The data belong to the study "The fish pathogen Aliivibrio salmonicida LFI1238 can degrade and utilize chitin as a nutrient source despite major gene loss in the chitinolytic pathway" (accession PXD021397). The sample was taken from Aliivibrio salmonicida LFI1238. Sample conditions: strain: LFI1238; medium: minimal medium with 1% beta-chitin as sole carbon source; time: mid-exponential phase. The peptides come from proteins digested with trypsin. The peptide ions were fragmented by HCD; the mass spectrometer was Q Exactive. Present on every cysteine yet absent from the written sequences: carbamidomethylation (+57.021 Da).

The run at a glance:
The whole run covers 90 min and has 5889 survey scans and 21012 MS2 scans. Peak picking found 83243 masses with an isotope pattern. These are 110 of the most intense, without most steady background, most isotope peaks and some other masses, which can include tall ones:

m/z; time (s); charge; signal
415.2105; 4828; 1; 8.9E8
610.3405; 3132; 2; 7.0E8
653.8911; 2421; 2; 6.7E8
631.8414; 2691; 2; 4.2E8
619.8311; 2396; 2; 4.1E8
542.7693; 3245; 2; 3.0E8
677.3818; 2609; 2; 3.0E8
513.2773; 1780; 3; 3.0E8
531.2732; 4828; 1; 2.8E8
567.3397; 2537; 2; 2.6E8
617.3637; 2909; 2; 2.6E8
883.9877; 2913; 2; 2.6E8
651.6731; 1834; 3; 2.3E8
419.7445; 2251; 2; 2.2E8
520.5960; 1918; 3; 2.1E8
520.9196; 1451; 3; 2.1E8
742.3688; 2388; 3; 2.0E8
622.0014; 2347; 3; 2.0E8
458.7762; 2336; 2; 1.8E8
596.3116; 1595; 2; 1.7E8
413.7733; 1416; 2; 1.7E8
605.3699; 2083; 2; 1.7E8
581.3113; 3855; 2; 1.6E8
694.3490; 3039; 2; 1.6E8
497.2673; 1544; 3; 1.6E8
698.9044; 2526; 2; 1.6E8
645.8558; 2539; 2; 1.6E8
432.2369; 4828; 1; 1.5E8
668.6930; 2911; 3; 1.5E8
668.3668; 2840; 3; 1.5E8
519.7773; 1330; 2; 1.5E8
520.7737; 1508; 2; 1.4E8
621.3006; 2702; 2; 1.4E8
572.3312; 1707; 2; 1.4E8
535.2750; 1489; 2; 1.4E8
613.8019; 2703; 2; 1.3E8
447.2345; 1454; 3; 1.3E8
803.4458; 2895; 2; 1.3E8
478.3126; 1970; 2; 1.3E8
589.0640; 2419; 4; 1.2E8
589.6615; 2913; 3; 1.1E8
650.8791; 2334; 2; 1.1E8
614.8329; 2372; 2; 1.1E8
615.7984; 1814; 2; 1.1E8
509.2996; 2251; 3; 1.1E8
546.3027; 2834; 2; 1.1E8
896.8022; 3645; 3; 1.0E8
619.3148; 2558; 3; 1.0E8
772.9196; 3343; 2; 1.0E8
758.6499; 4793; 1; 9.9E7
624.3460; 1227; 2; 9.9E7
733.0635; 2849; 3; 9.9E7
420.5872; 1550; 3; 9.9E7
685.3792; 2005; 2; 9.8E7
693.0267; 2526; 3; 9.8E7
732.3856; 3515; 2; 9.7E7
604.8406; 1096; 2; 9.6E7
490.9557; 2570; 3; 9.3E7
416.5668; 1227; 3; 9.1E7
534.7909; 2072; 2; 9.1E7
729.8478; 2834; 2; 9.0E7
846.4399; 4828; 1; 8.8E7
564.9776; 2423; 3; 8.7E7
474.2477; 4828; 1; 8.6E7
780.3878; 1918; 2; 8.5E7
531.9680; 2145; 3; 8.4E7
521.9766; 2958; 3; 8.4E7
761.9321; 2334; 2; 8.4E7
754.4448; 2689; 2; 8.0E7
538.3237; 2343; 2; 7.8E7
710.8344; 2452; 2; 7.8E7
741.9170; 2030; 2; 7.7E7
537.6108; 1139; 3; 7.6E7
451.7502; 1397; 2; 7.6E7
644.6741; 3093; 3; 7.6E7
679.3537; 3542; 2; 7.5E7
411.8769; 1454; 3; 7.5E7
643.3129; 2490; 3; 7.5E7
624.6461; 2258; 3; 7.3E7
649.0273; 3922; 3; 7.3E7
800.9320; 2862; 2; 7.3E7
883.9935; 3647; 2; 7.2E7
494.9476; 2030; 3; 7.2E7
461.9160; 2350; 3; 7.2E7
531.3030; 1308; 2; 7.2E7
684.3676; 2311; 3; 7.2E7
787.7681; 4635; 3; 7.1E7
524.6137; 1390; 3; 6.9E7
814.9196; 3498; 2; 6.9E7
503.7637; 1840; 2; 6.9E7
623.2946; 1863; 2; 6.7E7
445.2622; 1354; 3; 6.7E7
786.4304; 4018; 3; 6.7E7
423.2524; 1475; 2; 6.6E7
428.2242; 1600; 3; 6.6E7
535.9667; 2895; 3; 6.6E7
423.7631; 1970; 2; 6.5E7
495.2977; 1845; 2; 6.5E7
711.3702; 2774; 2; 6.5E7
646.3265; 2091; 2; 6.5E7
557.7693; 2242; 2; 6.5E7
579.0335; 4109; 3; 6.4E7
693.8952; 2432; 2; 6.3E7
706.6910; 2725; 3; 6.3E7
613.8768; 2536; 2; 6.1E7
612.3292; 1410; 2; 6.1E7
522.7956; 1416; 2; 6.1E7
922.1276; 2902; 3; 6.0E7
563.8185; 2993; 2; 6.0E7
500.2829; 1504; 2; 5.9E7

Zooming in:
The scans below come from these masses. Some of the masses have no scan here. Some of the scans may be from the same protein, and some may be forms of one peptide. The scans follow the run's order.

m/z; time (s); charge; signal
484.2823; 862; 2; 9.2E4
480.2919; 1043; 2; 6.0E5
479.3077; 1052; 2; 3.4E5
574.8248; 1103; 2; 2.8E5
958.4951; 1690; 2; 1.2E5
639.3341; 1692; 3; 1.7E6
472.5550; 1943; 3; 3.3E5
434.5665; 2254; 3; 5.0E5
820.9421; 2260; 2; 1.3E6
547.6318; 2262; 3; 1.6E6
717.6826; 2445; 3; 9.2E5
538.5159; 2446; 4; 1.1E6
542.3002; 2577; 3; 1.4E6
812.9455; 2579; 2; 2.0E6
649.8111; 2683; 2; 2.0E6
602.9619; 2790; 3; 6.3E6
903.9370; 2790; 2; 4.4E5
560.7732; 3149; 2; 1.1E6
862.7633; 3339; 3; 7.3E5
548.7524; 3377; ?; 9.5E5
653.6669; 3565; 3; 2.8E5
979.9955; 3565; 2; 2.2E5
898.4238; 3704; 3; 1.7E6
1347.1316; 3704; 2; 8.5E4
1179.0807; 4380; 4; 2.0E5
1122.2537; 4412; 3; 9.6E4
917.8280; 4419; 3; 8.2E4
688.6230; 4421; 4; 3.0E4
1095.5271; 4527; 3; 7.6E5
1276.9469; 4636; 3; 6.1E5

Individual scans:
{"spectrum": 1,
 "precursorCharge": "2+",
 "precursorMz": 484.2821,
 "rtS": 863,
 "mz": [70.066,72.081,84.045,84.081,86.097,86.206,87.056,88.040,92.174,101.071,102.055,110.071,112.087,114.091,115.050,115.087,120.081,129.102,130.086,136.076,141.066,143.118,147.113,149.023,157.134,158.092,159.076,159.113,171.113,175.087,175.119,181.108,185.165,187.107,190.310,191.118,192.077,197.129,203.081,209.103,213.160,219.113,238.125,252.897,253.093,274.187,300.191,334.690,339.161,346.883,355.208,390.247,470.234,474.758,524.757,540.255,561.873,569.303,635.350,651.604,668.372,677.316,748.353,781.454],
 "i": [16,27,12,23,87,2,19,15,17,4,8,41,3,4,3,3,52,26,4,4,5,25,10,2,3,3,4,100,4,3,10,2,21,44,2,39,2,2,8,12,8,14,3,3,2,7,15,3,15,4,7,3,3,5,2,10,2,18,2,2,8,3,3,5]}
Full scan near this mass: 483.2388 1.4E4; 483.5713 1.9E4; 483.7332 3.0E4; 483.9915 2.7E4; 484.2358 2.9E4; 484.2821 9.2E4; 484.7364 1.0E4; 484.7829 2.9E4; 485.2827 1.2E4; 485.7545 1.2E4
Proposed sequence: SVLVVDHAK
Chance of being right: 99%
Peak labels:
147.113 → y1
355.208 → y3
470.234 → y4
569.303 → y5
668.372 → y6
334.690 → y6(2+)
781.454 → y7
187.107 → b2
300.191 → b3
129.102 → y1-H2O
130.086 → y1-NH3
159.113 → a2
181.108 → int. HA-CO
185.165 → int. VL-CO
209.103 → int. HA
213.160 → int. VL
253.093 → int. DH
72.081 → immonium V
84.081 → immonium K-NH3
86.097 → immonium L/I
88.040 → immonium D
110.071 → immonium H

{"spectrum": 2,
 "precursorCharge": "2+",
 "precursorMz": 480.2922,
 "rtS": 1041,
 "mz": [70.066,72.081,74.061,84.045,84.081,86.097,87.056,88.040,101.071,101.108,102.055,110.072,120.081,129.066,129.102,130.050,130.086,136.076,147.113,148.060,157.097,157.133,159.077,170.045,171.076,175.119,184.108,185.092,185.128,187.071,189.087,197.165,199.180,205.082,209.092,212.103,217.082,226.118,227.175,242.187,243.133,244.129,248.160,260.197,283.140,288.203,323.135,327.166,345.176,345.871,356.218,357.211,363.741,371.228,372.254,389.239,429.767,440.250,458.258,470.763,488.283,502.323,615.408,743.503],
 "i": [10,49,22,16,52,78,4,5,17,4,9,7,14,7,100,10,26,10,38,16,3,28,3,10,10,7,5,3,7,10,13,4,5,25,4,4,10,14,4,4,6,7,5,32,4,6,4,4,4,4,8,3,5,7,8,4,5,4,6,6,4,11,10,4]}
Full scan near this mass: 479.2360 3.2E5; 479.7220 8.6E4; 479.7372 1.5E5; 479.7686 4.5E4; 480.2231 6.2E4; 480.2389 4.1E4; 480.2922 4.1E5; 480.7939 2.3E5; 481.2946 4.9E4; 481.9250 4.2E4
Proposed sequence: TDKIIELK
Chance of being right: 99%
Peak labels:
147.113 → y1
260.197 → y2
389.239 → y3
502.323 → y4
615.408 → y5
743.503 → y6
372.254 → y6(2+)
429.767 → y7(2+)
217.082 → b2
345.176 → b3
458.258 → b4
129.102 → y1-H2O
130.086 → y1-NH3
242.187 → y2-H2O
371.228 → y3-H2O
363.741 → y6-NH3(2+)
327.166 → b3-H2O
440.250 → b4-H2O
74.061 → a1
189.087 → a2
356.218 → int. IIE
357.211 → int. DKI
84.045 → immonium E-H2O
84.081 → immonium K-NH3
86.097 → immonium L/I
88.040 → immonium D
101.108 → immonium K
102.055 → immonium E

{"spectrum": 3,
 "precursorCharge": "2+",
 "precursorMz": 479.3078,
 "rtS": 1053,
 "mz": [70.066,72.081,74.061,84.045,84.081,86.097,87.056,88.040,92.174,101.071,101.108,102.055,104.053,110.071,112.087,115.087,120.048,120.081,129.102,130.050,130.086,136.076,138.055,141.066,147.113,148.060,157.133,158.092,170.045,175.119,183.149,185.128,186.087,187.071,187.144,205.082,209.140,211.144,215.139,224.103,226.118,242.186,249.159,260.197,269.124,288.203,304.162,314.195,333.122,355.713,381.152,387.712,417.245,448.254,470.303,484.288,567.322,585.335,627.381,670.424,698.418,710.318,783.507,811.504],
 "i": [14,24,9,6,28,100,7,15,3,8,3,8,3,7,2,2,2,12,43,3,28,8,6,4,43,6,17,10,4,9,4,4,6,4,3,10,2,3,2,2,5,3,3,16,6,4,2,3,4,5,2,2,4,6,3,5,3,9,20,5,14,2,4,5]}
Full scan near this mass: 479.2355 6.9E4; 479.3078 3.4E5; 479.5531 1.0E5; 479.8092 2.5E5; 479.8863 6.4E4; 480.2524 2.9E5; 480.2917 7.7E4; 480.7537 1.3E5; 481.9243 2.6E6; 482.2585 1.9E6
Proposed sequence: RVVETLLK
Chance of being right: 99%
Peak labels:
147.113 → y1
260.197 → y2
484.288 → b4
585.335 → b5
698.418 → b6
811.504 → b7
129.102 → y1-H2O
130.086 → y1-NH3
242.186 → y2-H2O
567.322 → b5-H2O
670.424 → a6
783.507 → a7
470.303 → p-H2O(2+)
187.144 → int. TL-CO
215.139 → int. TL
72.081 → immonium V
74.061 → immonium T
84.045 → immonium E-H2O
84.081 → immonium K-NH3
86.097 → immonium L/I
101.108 → immonium K
102.055 → immonium E
112.087 → immonium R-NH3

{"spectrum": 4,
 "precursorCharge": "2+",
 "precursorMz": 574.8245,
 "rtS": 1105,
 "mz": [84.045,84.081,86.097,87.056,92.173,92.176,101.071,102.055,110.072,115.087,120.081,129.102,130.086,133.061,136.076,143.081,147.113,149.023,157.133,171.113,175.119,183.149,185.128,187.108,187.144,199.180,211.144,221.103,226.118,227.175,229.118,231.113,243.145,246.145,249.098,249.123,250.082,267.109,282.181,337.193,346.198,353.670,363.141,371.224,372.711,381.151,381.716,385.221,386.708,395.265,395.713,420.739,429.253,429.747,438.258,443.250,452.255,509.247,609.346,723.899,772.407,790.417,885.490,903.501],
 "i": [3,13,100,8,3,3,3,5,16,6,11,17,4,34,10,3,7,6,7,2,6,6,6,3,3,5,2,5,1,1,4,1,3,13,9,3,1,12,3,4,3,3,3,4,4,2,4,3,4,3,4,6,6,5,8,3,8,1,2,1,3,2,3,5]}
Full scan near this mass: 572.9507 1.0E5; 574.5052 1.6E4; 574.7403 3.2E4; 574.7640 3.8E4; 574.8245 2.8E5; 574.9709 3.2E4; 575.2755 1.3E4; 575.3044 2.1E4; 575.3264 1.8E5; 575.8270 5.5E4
Proposed sequence: EHNKPIALIN
Chance of being right: 99%
Peak labels:
133.061 → y1
246.145 → y2
267.109 → b2
381.151 → b3
509.247 → b4
790.417 → b7
395.713 → b7(2+)
903.501 → b8
452.255 → b8(2+)
229.118 → y2-NH3
249.098 → b2-H2O
363.141 → b3-H2O
772.407 → b7-H2O
386.708 → b7-H2O(2+)
885.490 → b8-H2O
443.250 → b8-H2O(2+)
102.055 → a1
157.133 → int. IA-CO
183.149 → int. PI-CO
185.128 → int. IA
199.180 → int. LI-CO
211.144 → int. PI
227.175 → int. LI
243.145 → int. NK
282.181 → int. PIA
395.265 → int. PIAL
84.045 → immonium E-H2O
84.081 → immonium K-NH3
86.097 → immonium L/I
87.056 → immonium N
110.072 → immonium H

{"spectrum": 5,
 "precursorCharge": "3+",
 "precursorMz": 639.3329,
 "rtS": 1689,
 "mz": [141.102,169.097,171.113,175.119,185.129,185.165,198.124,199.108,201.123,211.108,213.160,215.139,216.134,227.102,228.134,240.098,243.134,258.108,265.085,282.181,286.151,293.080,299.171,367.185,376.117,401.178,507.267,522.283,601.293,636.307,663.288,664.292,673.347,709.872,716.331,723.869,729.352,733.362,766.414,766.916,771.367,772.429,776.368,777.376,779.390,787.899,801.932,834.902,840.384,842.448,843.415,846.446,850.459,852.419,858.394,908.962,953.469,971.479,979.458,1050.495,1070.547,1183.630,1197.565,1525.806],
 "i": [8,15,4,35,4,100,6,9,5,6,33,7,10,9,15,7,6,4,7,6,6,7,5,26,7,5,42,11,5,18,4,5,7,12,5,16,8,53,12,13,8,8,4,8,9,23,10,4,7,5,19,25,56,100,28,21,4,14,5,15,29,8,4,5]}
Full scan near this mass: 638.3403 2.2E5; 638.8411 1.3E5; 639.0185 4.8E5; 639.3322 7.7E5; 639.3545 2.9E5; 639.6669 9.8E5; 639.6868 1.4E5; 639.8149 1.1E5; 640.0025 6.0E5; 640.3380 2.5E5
Proposed sequence: VIEQTVREDLPEGFQR
Chance of being right: 99%
Peak labels:
175.119 → y1
507.267 → y4
636.307 → y5
733.362 → y6
367.185 → y6(2+)
846.446 → y7
673.347 → y11(2+)
723.869 → y12(2+)
787.899 → y13(2+)
852.419 → y14(2+)
908.962 → y15(2+)
213.160 → b2
1070.547 → b9
1183.630 → b10
286.151 → y2-NH3
716.331 → y6-NH3
779.390 → y13-NH3(2+)
843.415 → y14-H2O(2+)
185.165 → a2
199.108 → int. PE-CO
201.123 → int. TV
215.139 → int. IE-CO
227.102 → int. PE
240.098 → int. EQ-H2O
243.134 → int. IE
258.108 → int. EQ
401.178 → int. RED

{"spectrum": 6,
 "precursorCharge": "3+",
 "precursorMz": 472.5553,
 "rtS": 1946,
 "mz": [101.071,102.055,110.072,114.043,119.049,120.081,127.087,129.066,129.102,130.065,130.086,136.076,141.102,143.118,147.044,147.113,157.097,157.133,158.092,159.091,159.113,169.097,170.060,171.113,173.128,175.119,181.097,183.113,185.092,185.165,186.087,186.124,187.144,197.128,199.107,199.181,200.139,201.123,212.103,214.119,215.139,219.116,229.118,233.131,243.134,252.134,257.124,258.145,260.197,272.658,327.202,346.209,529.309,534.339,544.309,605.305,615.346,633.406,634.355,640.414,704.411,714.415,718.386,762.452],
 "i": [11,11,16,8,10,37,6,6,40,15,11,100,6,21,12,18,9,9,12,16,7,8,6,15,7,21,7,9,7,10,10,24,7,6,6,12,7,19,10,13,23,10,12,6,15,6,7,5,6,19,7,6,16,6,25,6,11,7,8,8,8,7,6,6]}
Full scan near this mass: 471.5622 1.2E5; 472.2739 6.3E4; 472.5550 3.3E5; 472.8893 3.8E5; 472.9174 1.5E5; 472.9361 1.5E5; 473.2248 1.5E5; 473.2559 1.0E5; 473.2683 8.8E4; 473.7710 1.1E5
Proposed sequence: no confident match

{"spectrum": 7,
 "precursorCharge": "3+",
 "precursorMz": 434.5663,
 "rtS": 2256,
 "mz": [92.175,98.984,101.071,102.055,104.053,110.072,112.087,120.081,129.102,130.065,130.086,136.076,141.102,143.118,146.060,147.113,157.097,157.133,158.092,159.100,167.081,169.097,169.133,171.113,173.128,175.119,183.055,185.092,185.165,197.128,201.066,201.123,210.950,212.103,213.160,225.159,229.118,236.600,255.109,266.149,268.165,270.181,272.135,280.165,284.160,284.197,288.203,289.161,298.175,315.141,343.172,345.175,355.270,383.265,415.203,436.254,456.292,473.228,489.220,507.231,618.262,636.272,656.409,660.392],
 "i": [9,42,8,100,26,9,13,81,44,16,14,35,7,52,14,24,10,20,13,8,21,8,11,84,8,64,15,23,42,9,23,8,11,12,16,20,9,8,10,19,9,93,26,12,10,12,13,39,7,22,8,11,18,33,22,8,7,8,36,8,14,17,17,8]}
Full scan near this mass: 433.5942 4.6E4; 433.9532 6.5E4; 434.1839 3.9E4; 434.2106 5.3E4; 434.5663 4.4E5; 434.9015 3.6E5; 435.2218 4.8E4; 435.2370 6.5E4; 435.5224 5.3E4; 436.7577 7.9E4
Proposed sequence: unidentified

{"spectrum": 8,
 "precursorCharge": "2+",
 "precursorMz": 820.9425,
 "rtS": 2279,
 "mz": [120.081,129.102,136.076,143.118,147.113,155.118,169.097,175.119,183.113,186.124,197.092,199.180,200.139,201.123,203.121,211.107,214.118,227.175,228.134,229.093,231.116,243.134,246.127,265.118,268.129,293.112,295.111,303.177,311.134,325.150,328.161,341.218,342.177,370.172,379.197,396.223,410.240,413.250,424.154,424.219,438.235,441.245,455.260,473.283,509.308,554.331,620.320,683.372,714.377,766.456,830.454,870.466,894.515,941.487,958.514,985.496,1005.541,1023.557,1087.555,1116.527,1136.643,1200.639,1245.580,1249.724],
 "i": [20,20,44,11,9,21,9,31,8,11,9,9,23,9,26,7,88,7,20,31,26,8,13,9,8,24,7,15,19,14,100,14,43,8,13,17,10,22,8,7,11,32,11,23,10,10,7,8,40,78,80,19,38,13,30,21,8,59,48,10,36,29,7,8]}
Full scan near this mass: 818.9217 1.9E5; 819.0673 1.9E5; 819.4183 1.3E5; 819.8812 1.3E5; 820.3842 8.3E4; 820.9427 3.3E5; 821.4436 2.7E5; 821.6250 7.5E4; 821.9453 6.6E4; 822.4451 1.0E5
Proposed sequence: VNNLLEQPLM[+15.9949]GIQR
Chance of being right: 99%
Peak labels:
175.119 → y1
303.177 → y2
473.283 → y4
620.320 → y5
830.454 → y7
958.514 → y8
1087.555 → y9
1200.639 → y10
214.118 → b2
328.161 → b3
441.245 → b4
554.331 → b5
683.372 → b6
766.456 → y7-CH4SO
894.515 → y8-CH4SO
941.487 → y8-NH3
1023.557 → y9-CH4SO
1136.643 → y10-CH4SO
1249.724 → y11-CH4SO
197.092 → b2-NH3
311.134 → b3-NH3
424.219 → b4-NH3
186.124 → a2
413.250 → a4
199.180 → int. LL-CO
200.139 → int. NL-CO
227.175 → int. LL
228.134 → int. NL
229.093 → int. NN
243.134 → int. LE
341.218 → int. NLL
342.177 → int. NNL
455.260 → int. NNLL

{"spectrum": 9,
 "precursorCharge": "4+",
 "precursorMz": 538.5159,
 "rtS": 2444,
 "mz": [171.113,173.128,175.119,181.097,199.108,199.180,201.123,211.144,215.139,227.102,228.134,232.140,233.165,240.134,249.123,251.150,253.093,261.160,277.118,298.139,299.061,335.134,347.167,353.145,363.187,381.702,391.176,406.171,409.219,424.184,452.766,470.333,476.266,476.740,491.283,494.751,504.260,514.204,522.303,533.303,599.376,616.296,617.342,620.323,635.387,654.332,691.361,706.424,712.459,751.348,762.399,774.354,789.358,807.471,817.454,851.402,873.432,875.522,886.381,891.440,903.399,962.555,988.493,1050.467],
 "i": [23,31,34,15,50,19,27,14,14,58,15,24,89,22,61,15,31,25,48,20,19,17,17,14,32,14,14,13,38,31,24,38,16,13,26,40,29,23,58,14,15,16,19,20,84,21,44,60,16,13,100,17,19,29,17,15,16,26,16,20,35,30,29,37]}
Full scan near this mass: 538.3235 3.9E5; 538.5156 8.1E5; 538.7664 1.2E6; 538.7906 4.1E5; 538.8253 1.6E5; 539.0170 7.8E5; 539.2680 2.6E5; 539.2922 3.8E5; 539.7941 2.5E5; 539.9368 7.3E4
Proposed sequence: IFEFLHDFNPEAAEKTDK
Chance of being right: 99%
Peak labels:
363.187 → y3
491.283 → y4
620.323 → y5
691.361 → y6
762.399 → y7
381.702 → y7(2+)
891.440 → y8
988.493 → y9
494.751 → y9(2+)
751.348 → y13(2+)
261.160 → b2
873.432 → y8-H2O
616.296 → y11-H2O(2+)
233.165 → a2
298.139 → int. PEA
424.184 → int. FEF
514.204 → int. HDFN
Further peaks fit a co-eluting peptide: DGPTALIFSR (2+), giving y1 175.119, y3 409.219, y4 522.303, y5 635.387, y6 706.424, y7 807.471

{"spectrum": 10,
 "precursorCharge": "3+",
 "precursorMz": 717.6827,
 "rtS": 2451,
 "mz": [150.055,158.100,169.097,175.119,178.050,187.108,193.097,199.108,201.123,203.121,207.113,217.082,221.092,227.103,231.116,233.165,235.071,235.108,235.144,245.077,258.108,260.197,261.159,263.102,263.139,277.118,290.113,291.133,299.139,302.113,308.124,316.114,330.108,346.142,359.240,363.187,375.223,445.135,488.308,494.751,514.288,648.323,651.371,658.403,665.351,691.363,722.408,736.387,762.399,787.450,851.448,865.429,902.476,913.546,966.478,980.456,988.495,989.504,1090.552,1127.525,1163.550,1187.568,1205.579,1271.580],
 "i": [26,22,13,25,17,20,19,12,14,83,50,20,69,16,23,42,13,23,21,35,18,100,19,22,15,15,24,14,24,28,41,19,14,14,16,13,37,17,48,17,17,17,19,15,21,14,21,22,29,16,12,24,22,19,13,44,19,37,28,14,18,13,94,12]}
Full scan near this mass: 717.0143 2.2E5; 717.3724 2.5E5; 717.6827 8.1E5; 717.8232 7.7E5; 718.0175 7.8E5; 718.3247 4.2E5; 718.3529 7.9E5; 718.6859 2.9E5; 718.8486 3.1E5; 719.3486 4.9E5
The same neutral mass as scan 9, at another charge and at about the same time. Recurring here: that scan's b2, y3, y6, y7, y9 and y9(2+).
Proposed sequence: IFEFLHDFNPEAAEKTDK
Chance of being right: 90%
Peak labels:
363.187 → y3
691.363 → y6
762.399 → y7
988.495 → y9
494.751 → y9(2+)
261.159 → b2
1163.550 → b9
233.165 → a2
Further peaks fit a co-eluting peptide: MVDTSDEWILAR (2+), giving y1 175.119, b2 231.116, b3 346.142, y3 359.240, y5 658.403, y6 787.450, y7 902.476, y8 989.504, y9 1090.552, y10 1205.579

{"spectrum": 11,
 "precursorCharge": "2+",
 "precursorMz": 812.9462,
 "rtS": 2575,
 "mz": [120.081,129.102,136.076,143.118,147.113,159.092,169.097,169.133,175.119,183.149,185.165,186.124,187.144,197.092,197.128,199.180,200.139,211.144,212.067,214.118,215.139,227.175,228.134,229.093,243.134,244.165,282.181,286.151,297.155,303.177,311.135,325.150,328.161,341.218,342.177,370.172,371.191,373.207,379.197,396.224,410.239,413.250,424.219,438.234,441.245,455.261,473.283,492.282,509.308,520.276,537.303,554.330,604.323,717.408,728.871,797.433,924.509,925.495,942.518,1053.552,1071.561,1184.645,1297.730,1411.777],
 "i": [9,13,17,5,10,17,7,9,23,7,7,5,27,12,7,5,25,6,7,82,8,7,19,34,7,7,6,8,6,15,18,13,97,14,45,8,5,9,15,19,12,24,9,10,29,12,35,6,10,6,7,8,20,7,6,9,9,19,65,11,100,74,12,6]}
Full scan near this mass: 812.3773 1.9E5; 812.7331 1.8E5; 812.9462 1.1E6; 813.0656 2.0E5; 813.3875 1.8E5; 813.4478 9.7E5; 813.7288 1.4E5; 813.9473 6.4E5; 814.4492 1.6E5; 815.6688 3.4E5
Compared with scan 8, the neutral mass is about 15.99 Da lighter. Shared peaks include scan 8's b2, b3, b4, b5, y1, y2 and y4. Shifted by that mass: that scan's y5 to 604.323, y8 to 942.518, y9 to 1071.561, y10 to 1184.645.
Proposed sequence: VNNLLEQPLMGIQR
Chance of being right: 99%
Peak labels:
175.119 → y1
303.177 → y2
473.283 → y4
604.323 → y5
717.408 → y6
942.518 → y8
1071.561 → y9
1184.645 → y10
1297.730 → y11
1411.777 → y12
214.118 → b2
328.161 → b3
441.245 → b4
554.330 → b5
286.151 → y2-NH3
797.433 → y7-NH3
925.495 → y8-NH3
1053.552 → y9-H2O
197.092 → b2-NH3
311.135 → b3-NH3
424.219 → b4-NH3
537.303 → b5-NH3
186.124 → a2
413.250 → a4
183.149 → int. PL-CO
199.180 → int. LL-CO
200.139 → int. NL-CO
211.144 → int. PL
215.139 → int. LE-CO
227.175 → int. LL
228.134 → int. NL
229.093 → int. NN
243.134 → int. LE
341.218 → int. NLL
342.177 → int. NNL
371.191 → int. LEQ
455.261 → int. NNLL

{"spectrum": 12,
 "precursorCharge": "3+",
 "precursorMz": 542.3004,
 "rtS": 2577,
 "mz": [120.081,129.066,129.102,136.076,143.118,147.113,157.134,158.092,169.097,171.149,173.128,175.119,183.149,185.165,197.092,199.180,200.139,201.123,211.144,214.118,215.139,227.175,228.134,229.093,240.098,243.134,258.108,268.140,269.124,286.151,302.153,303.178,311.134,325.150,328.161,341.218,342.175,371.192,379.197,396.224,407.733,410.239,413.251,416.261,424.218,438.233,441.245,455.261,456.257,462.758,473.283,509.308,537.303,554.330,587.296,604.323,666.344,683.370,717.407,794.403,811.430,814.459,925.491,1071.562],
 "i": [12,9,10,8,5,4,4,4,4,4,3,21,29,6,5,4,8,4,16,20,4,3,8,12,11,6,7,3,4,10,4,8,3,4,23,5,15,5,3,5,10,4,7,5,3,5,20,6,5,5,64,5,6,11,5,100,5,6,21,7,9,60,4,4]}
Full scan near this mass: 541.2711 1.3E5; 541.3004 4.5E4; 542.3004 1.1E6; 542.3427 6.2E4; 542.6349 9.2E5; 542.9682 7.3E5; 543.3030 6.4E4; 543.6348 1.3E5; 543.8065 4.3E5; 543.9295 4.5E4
Same neutral mass as scan 11, at another charge and at about the same time. The peaks in common include that scan's b4, b5, y1, y2, y4, y5, y6 and y9.
Proposed sequence: VNNLLEQPLMGIQR
Chance of being right: 99%
Peak labels:
175.119 → y1
303.178 → y2
416.261 → y3
473.283 → y4
604.323 → y5
717.407 → y6
814.459 → y7
407.733 → y7(2+)
1071.562 → y9
214.118 → b2
328.161 → b3
441.245 → b4
554.330 → b5
683.370 → b6
811.430 → b7
158.092 → y1-NH3
286.151 → y2-NH3
456.257 → y4-NH3
587.296 → y5-NH3
925.491 → y8-NH3
197.092 → b2-NH3
311.134 → b3-NH3
424.218 → b4-NH3
537.303 → b5-NH3
666.344 → b6-NH3
794.403 → b7-NH3
413.251 → a4
183.149 → int. PL-CO
199.180 → int. LL-CO
200.139 → int. NL-CO
211.144 → int. PL
215.139 → int. LE-CO
227.175 → int. LL
228.134 → int. NL
229.093 → int. NN
240.098 → int. EQ-H2O
243.134 → int. LE
258.108 → int. EQ
302.153 → int. LMG
341.218 → int. NLL
342.175 → int. NNL
371.192 → int. LEQ
455.261 → int. NNLL

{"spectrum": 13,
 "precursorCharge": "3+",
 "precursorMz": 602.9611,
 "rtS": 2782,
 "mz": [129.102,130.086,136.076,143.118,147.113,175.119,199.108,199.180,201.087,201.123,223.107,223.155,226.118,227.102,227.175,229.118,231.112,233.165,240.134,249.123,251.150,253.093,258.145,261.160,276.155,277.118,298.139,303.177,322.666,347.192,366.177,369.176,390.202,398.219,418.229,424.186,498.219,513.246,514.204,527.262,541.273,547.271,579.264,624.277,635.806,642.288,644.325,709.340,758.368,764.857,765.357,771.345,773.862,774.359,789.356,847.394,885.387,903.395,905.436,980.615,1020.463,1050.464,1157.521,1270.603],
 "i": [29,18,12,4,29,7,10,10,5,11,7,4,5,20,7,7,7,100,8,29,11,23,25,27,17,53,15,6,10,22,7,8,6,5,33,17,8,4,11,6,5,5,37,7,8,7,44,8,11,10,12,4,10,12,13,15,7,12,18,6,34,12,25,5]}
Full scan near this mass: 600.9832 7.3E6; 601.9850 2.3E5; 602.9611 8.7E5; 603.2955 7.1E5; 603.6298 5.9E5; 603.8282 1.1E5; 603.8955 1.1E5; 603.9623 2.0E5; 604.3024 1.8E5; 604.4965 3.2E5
Relative to scan 10, this peptide measures about 344.16 Da lighter. Recurring here: that scan's b2. Shifted by that mass, divided by the ion's charge: scan 10's y6 to 347.192 (y3 here), y7 to 418.229 (y4 here), y9 to 644.325 (y6 here), y9(2+) to 322.666 (y6(2+) here).
Proposed sequence: IFEFLHDFNPEAAEK
Chance of being right: 99%
Peak labels:
147.113 → y1
276.155 → y2
347.192 → y3
418.229 → y4
547.271 → y5
644.325 → y6
322.666 → y6(2+)
758.368 → y7
905.436 → y8
1020.463 → y9
1157.521 → y10
579.264 → y10(2+)
1270.603 → y11
635.806 → y11(2+)
709.340 → y12(2+)
773.862 → y13(2+)
847.394 → y14(2+)
261.160 → b2
390.202 → b3
129.102 → y1-H2O
130.086 → y1-NH3
258.145 → y2-H2O
764.857 → y13-H2O(2+)
233.165 → a2
199.108 → int. PE-CO
201.087 → int. EA
223.155 → int. LH-CO
227.102 → int. PE
249.123 → int. FE-CO
251.150 → int. LH
253.093 → int. HD
277.118 → int. FE
298.139 → int. PEA
366.177 → int. LHD
369.176 → int. PEAA
398.219 → int. FLH
424.186 → int. FEF
498.219 → int. PEAAE
513.246 → int. FLHD
514.204 → int. HDFN
527.262 → int. EFLH
765.357 → y13-H2O(2+) iso1
774.359 → y13(2+) iso1

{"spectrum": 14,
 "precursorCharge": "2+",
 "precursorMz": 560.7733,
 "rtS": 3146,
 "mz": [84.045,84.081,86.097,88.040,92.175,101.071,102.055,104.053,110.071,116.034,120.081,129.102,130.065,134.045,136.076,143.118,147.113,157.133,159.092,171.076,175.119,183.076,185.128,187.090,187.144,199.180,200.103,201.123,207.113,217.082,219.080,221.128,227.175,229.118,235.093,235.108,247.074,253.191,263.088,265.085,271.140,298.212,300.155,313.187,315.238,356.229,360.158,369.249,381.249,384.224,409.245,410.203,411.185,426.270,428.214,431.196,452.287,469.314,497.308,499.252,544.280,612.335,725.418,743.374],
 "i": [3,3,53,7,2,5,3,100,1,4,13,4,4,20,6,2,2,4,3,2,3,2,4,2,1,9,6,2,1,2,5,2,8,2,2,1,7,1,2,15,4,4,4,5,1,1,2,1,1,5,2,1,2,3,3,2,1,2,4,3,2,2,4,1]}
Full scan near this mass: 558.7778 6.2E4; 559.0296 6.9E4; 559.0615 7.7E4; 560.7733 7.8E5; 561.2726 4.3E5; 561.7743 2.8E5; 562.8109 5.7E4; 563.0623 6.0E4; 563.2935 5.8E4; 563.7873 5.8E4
Proposed sequence: ILAQALDMMD
Chance of being right: 99%
Peak labels:
134.045 → y1
265.085 → y2
227.175 → b2
298.212 → b3
426.270 → b4
497.308 → b5
725.418 → b7
116.034 → y1-H2O
247.074 → y2-H2O
409.245 → b4-NH3
199.180 → a2
469.314 → a5
157.133 → int. LA-CO
185.128 → int. LA
200.103 → int. AQ
201.123 → int. LD-CO
229.118 → int. LD
235.093 → int. MM-CO
263.088 → int. MM
271.140 → int. AQA
300.155 → int. ALD
313.187 → int. LAQ
360.158 → int. LDM
384.224 → int. LAQA
428.214 → int. QALD
431.196 → int. ALDM
84.045 → immonium Q-NH3
86.097 → immonium L/I
88.040 → immonium D
101.071 → immonium Q
104.053 → immonium M

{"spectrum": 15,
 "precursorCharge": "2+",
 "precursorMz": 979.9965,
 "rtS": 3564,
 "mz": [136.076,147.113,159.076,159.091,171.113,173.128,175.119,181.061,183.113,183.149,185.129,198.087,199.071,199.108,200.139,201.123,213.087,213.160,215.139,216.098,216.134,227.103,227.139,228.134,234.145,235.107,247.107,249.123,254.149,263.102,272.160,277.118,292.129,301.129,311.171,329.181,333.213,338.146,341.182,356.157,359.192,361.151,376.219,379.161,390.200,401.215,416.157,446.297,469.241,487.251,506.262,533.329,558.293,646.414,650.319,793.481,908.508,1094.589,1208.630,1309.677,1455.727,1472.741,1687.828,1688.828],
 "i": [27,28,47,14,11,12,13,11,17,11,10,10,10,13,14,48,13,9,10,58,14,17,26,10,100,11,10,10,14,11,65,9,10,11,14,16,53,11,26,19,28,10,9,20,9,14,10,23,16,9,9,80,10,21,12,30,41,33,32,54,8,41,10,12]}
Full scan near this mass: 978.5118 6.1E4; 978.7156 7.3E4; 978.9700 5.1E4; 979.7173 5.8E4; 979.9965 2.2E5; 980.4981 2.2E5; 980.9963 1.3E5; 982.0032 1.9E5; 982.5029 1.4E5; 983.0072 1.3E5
Proposed sequence: SALSQYTNWDFISLVSK
Chance of being right: 99%
Peak labels:
147.113 → y1
234.145 → y2
333.213 → y3
446.297 → y4
533.329 → y5
646.414 → y6
793.481 → y7
908.508 → y8
1094.589 → y9
1208.630 → y10
1309.677 → y11
1472.741 → y12
1687.828 → y14
159.076 → b2
272.160 → b3
359.192 → b4
487.251 → b5
650.319 → b6
216.134 → y2-H2O
1455.727 → y12-NH3
254.149 → b3-H2O
341.182 → b4-H2O
469.241 → b5-H2O
173.128 → int. LS-CO
183.113 → int. LS-H2O
185.129 → int. AL
198.087 → int. SQ-H2O
201.123 → int. LS
213.160 → int. LV
216.098 → int. SQ
235.107 → int. DF-CO
263.102 → int. DF
292.129 → int. QY
301.129 → int. NW
311.171 → int. LSQ-H2O
329.181 → int. LSQ
361.151 → int. SQY-H2O
379.161 → int. SQY
416.157 → int. NWD
136.076 → immonium Y
159.091 → immonium W
1688.828 → y14 iso1

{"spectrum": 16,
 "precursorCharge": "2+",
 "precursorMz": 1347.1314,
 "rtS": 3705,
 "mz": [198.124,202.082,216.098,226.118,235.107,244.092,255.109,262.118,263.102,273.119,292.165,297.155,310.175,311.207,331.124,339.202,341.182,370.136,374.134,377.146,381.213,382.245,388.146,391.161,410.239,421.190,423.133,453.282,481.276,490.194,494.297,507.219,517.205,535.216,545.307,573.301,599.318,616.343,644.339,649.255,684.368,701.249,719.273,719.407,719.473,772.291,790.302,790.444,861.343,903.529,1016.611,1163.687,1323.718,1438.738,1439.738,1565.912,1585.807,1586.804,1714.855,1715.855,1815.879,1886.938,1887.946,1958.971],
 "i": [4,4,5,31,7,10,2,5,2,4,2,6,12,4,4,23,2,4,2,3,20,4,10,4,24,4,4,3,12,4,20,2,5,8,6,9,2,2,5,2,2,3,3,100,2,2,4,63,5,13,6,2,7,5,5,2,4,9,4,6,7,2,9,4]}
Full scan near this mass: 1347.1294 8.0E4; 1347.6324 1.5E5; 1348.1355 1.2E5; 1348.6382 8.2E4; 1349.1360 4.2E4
Proposed sequence: GSQDFNSAATEFDCFLIAPQIAYK
Chance of being right: 99%
Peak labels:
310.175 → y2
381.213 → y3
494.297 → y4
719.407 → y6
790.444 → y7
903.529 → y8
1016.611 → y9
1163.687 → y10
1323.718 → y11
1438.738 → y12
1585.807 → y13
1714.855 → y14
1886.938 → y16
273.119 → b3
388.146 → b4
535.216 → b5
649.255 → b6
292.165 → y2-H2O
255.109 → b3-H2O
370.136 → b4-H2O
517.205 → b5-H2O
790.302 → b8-NH3
861.343 → b9-NH3
507.219 → a5
198.124 → int. PQ-CO
202.082 → int. NS
216.098 → int. SQ
226.118 → int. PQ
235.107 → int. AY
244.092 → int. QD
262.118 → int. FN
263.102 → int. DF
297.155 → int. APQ
331.124 → int. SQD
339.202 → int. PQI
377.146 → int. DFN
391.161 → int. QDF
410.239 → int. IAPQ
421.190 → int. CFL
423.133 → int. FDC
573.301 → int. PQIAY
1439.738 → y12 iso1
1715.855 → y14 iso1

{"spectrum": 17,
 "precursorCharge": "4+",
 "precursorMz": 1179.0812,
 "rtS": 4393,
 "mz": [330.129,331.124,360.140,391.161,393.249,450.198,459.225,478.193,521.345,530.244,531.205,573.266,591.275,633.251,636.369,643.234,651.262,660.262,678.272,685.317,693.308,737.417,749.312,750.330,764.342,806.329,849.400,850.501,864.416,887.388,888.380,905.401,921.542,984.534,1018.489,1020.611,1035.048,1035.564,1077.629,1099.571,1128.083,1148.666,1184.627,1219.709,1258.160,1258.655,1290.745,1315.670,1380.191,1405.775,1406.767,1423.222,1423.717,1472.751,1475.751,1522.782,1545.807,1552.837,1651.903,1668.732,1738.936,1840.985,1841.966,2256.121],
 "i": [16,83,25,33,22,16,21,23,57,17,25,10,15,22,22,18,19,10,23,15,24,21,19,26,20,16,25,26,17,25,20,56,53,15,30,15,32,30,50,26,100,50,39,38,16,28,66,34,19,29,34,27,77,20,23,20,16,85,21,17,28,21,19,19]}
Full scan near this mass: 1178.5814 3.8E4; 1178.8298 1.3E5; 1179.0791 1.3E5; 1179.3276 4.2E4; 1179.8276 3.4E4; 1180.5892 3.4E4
Proposed sequence: unassigned

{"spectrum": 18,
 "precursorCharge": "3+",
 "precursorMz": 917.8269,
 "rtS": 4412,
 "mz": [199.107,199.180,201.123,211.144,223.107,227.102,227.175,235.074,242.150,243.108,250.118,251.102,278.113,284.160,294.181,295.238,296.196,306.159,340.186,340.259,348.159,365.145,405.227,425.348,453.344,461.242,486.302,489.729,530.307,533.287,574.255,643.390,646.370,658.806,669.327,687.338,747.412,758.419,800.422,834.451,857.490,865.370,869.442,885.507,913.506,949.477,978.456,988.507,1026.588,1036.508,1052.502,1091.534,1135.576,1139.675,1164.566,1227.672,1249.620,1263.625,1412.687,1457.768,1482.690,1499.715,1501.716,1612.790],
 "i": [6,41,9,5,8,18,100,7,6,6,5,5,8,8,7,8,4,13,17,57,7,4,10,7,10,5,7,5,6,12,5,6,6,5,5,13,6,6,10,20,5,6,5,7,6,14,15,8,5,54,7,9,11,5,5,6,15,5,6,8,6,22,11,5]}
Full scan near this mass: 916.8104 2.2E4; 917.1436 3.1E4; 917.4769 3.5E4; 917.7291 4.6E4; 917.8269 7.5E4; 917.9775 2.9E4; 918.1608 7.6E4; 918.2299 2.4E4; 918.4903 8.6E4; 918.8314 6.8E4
Proposed sequence: ILIIPEISM[+15.9949]LISYNVSDSTIQVMR
Chance of being right: 99%
Peak labels:
306.159 → y2
405.227 → y3
533.287 → y4
646.370 → y5
747.412 → y6
834.451 → y7
949.477 → y8
1036.508 → y9
1135.576 → y10
1249.620 → y11
1412.687 → y12
1499.715 → y13
1612.790 → y14
227.175 → b2
340.259 → b3
453.344 → b4
1026.588 → b9
1139.675 → b10
1482.690 → y13-NH3
199.180 → a2
425.348 → a4
199.107 → int. PE-CO
201.123 → int. IS
211.144 → int. IP
223.107 → int. SY-CO
227.102 → int. PE
235.074 → int. SM[+15.9949]
242.150 → int. IQ
250.118 → int. YN-CO
251.102 → int. SY
278.113 → int. YN
340.186 → int. IPE
348.159 → int. ISM[+15.9949]
365.145 → int. SYN
461.242 → int. ISM[+15.9949]L
574.255 → int. PEISM[+15.9949]
687.338 → int. PEISM[+15.9949]L

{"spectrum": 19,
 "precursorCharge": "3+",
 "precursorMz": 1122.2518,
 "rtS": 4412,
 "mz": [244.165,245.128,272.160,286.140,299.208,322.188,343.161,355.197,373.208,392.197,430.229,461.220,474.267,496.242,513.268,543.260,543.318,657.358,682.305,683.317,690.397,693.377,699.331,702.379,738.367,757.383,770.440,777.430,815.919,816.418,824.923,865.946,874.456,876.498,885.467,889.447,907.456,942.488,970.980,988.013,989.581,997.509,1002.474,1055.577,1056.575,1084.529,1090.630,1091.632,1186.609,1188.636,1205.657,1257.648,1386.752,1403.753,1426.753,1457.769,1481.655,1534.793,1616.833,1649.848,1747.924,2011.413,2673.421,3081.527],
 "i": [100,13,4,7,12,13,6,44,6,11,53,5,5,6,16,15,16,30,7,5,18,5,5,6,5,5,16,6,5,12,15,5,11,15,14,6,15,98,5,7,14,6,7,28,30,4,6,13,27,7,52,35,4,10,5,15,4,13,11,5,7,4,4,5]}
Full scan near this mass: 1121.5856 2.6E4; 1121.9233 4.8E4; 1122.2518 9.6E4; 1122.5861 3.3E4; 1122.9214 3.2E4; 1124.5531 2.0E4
Proposed sequence: KGLPFFSVLTDPTMGGVSASLAMLGDINIGEPK as its M+2 isotope
Chance of being right: 99%
Peak labels:
244.165 → y2
373.208 → y3
430.229 → y4
543.318 → y5
272.160 → y5(2+)
657.358 → y6
770.440 → y7
885.467 → y8
942.488 → y9
1055.577 → y10
1186.609 → y11
1257.648 → y12
1457.769 → y14
299.208 → b3
690.397 → b6
777.430 → b7
876.498 → b8
989.581 → b9
1090.630 → b10
1205.657 → b11
1403.753 → b13
702.379 → b13(2+)
1534.793 → b14
824.923 → b16(2+)
874.456 → b17(2+)
355.197 → y3-H2O
1188.636 → b11-NH3
693.377 → b13-H2O(2+)
815.919 → b16-H2O(2+)
816.418 → b16-NH3(2+)
865.946 → b17-NH3(2+)
245.128 → int. PF
286.140 → int. LGD
343.161 → int. DIN
392.197 → int. PFF
543.260 → int. PTMGGV
1056.575 → y10 iso1
1091.632 → b10 iso1

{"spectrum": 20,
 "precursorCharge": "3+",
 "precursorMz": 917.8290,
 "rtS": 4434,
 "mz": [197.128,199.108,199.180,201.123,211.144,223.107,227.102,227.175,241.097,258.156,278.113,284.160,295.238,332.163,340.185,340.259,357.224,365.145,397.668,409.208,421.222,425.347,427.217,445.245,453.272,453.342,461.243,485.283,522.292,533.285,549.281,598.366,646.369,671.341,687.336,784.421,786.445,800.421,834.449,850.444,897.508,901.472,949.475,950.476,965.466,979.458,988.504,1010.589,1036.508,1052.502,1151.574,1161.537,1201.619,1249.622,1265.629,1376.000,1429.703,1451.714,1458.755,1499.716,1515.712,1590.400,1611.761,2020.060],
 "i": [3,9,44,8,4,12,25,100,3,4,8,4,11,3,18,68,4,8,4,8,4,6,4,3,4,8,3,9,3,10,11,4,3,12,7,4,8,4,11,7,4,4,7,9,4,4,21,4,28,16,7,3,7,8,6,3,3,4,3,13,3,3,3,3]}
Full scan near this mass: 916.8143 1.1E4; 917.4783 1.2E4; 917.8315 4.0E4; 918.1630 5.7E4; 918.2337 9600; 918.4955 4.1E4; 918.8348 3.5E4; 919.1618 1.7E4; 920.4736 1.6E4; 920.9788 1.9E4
The same precursor as scan 18 and at about the same time. A modification may sit on another residue here, which would move the fragments between the two sites. The peaks in common include that scan's b2, b3 and b4.
Proposed sequence: ILIIPEISMLISYNVSDSTIQVM[+15.9949]R
Chance of being right: 90%
Could also be: ILIIPEISM[+15.9949]LISYNVSDSTIQVMR 10%
Peak labels under the best match:
421.222 → y3
549.281 → y4
850.444 → y7
965.466 → y8
1052.502 → y9
1151.574 → y10
1515.712 → y13
227.175 → b2
340.259 → b3
453.342 → b4
1010.589 → b9
258.156 → y2-CH4SO
357.224 → y3-CH4SO
485.283 → y4-CH4SO
598.366 → y5-CH4SO
786.445 → y7-CH4SO
901.472 → y8-CH4SO
988.504 → y9-CH4SO
1201.619 → y11-CH4SO
1451.714 → y13-CH4SO
1611.761 → y14-NH3
199.180 → a2
425.347 → a4
199.108 → int. PE-CO
201.123 → int. IS
211.144 → int. IP
227.102 → int. PE
278.113 → int. YN
332.163 → int. ISM
340.185 → int. IPE
365.145 → int. SYN
427.217 → int. PEIS
445.245 → int. ISML
453.272 → int. IIPE
671.341 → int. PEISML

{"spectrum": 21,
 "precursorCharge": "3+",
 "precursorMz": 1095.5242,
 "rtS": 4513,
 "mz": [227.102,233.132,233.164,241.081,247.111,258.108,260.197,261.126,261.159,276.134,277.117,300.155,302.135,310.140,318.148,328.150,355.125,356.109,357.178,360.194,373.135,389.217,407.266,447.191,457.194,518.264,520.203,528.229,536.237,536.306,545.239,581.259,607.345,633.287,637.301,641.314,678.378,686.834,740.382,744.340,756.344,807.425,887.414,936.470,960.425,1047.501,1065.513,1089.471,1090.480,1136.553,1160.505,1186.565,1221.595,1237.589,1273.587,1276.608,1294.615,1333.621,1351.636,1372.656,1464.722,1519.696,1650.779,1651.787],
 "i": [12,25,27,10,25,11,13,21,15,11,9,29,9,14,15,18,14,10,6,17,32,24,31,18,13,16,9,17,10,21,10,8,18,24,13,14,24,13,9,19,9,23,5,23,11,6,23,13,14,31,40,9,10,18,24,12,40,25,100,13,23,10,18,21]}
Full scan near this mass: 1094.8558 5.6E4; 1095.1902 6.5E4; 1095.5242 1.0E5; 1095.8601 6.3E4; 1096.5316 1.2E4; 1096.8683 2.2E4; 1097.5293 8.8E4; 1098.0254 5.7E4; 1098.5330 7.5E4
Proposed sequence: none found
Some peaks fit a peptide that may have been co-isolated: LFQEDPETEAIVM[+15.9949]IGEIGGTAEEEAAEFIK (3+), giving y2 260.197, b2 261.159, b3 389.217, y3 407.266, b4 518.264, y4 536.306, y5 607.345, b5 633.287, y6 678.378, y7 807.425, y8 936.470, b8 960.425, y9 1065.513, b9 1089.471, y10 1136.553, b10 1160.505, y11 1237.589, b11 1273.587, y12 1294.615, y13 1351.636, b12 1372.656, y14 1464.722, b13 1519.696, y16 1650.779

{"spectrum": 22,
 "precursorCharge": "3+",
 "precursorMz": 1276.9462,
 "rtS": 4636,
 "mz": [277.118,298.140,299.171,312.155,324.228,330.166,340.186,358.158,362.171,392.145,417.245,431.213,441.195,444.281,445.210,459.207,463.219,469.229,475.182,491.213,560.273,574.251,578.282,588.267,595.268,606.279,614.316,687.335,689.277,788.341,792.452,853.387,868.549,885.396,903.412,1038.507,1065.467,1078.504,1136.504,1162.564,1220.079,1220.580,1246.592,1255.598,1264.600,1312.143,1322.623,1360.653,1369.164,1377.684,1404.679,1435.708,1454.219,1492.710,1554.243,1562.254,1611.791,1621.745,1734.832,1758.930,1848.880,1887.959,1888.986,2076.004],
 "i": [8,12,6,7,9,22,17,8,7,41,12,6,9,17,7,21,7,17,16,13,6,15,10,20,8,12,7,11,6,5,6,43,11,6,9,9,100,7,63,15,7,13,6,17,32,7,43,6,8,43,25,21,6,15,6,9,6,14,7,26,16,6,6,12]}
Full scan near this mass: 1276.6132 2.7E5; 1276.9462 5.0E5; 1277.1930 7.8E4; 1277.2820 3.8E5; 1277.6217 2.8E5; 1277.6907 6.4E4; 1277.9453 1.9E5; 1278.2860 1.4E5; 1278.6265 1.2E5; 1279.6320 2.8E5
Proposed sequence: not identified

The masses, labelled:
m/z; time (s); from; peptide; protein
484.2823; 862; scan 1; SVLVVDHAK; FAD dependent oxidoreductase (B6EGR8)
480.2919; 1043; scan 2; TDKIIELK; Plasmid stabilization system protein (B6ET24)
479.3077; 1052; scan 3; RVVETLLK; FAD dependent oxidoreductase (B6EGR8)
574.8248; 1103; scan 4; EHNKPIALIN; PTS system, Lactose/Cellobiose specific IIB subunit (B6EMG0)
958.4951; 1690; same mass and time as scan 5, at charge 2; VIEQTVREDLPEGFQR; accD
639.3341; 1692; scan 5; VIEQTVREDLPEGFQR; accD
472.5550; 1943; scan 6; unknown; -
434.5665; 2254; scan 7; unknown; -
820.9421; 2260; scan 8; VNNLLEQPLM[+15.9949]GIQR; Plasmid stabilization system protein (B6ET24)
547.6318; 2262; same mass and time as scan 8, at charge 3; VNNLLEQPLM[+15.9949]GIQR; Plasmid stabilization system protein (B6ET24)
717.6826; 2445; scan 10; IFEFLHDFNPEAAEKTDK; Plasmid stabilization system protein (B6ET24)
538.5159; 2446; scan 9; IFEFLHDFNPEAAEKTDK; Plasmid stabilization system protein (B6ET24)
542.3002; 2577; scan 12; VNNLLEQPLMGIQR; Plasmid stabilization system protein (B6ET24)
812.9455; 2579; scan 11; VNNLLEQPLMGIQR; Plasmid stabilization system protein (B6ET24)
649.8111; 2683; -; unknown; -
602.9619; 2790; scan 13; IFEFLHDFNPEAAEK; Plasmid stabilization system protein (B6ET24)
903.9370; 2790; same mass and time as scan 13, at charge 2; IFEFLHDFNPEAAEK; Plasmid stabilization system protein (B6ET24)
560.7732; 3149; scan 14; ILAQALDMMD; PTS system, Lactose/Cellobiose specific IIB subunit (B6EMG0)
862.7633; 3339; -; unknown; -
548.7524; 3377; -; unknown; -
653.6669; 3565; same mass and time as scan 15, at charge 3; SALSQYTNWDFISLVSK; FAD dependent oxidoreductase (B6EGR8)
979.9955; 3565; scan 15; SALSQYTNWDFISLVSK; FAD dependent oxidoreductase (B6EGR8)
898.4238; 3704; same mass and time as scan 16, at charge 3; GSQDFNSAATEFDCFLIAPQIAYK; PTS system, Lactose/Cellobiose specific IIB subunit (B6EMG0)
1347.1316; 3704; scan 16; GSQDFNSAATEFDCFLIAPQIAYK; PTS system, Lactose/Cellobiose specific IIB subunit (B6EMG0)
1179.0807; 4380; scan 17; unknown; -
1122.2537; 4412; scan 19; KGLPFFSVLTDPTMGGVSASLAMLGDINIGEPK as its M+2 isotope; accD
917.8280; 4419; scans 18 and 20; ILIIPEISM[+15.9949]LISYNVSDSTIQVMR; Plasmid stabilization system protein (B6ET24)
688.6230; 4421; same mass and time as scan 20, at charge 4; ILIIPEISMLISYNVSDSTIQVM[+15.9949]R (site uncertain); Plasmid stabilization system protein (B6ET24)
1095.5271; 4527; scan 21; unknown; -
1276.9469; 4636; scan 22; unknown; -

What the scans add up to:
- Scans 1, 3 and 15: 3 peptides of FAD dependent oxidoreductase (VSAL_I2949, B6EGR8). These scans cover residues 35-43, 79-95 and 297-304 of its 401 residues.
- Scans 2, 8, 9, 10, 11, 12, 13, 18 and 20: 5 peptides of Plasmid stabilization system protein (VSAL_p840_53, B6ET24). These scans cover residues 15-51 and 58-81 of its 92 residues.
- Scans 4, 14 and 16: 3 peptides of PTS system, Lactose/Cellobiose specific IIB subunit (VSAL_I1659, B6EMG0). These scans cover residues 38-61, 71-80 and 92-101 of its 101 residues.
- Scans 5 and 19: 2 peptides of Acetyl-coenzyme A carboxylase carboxyl transferase subunit beta (accD, B6EIW7). These scans cover residues 192-224 and 234-249 of its 296 residues.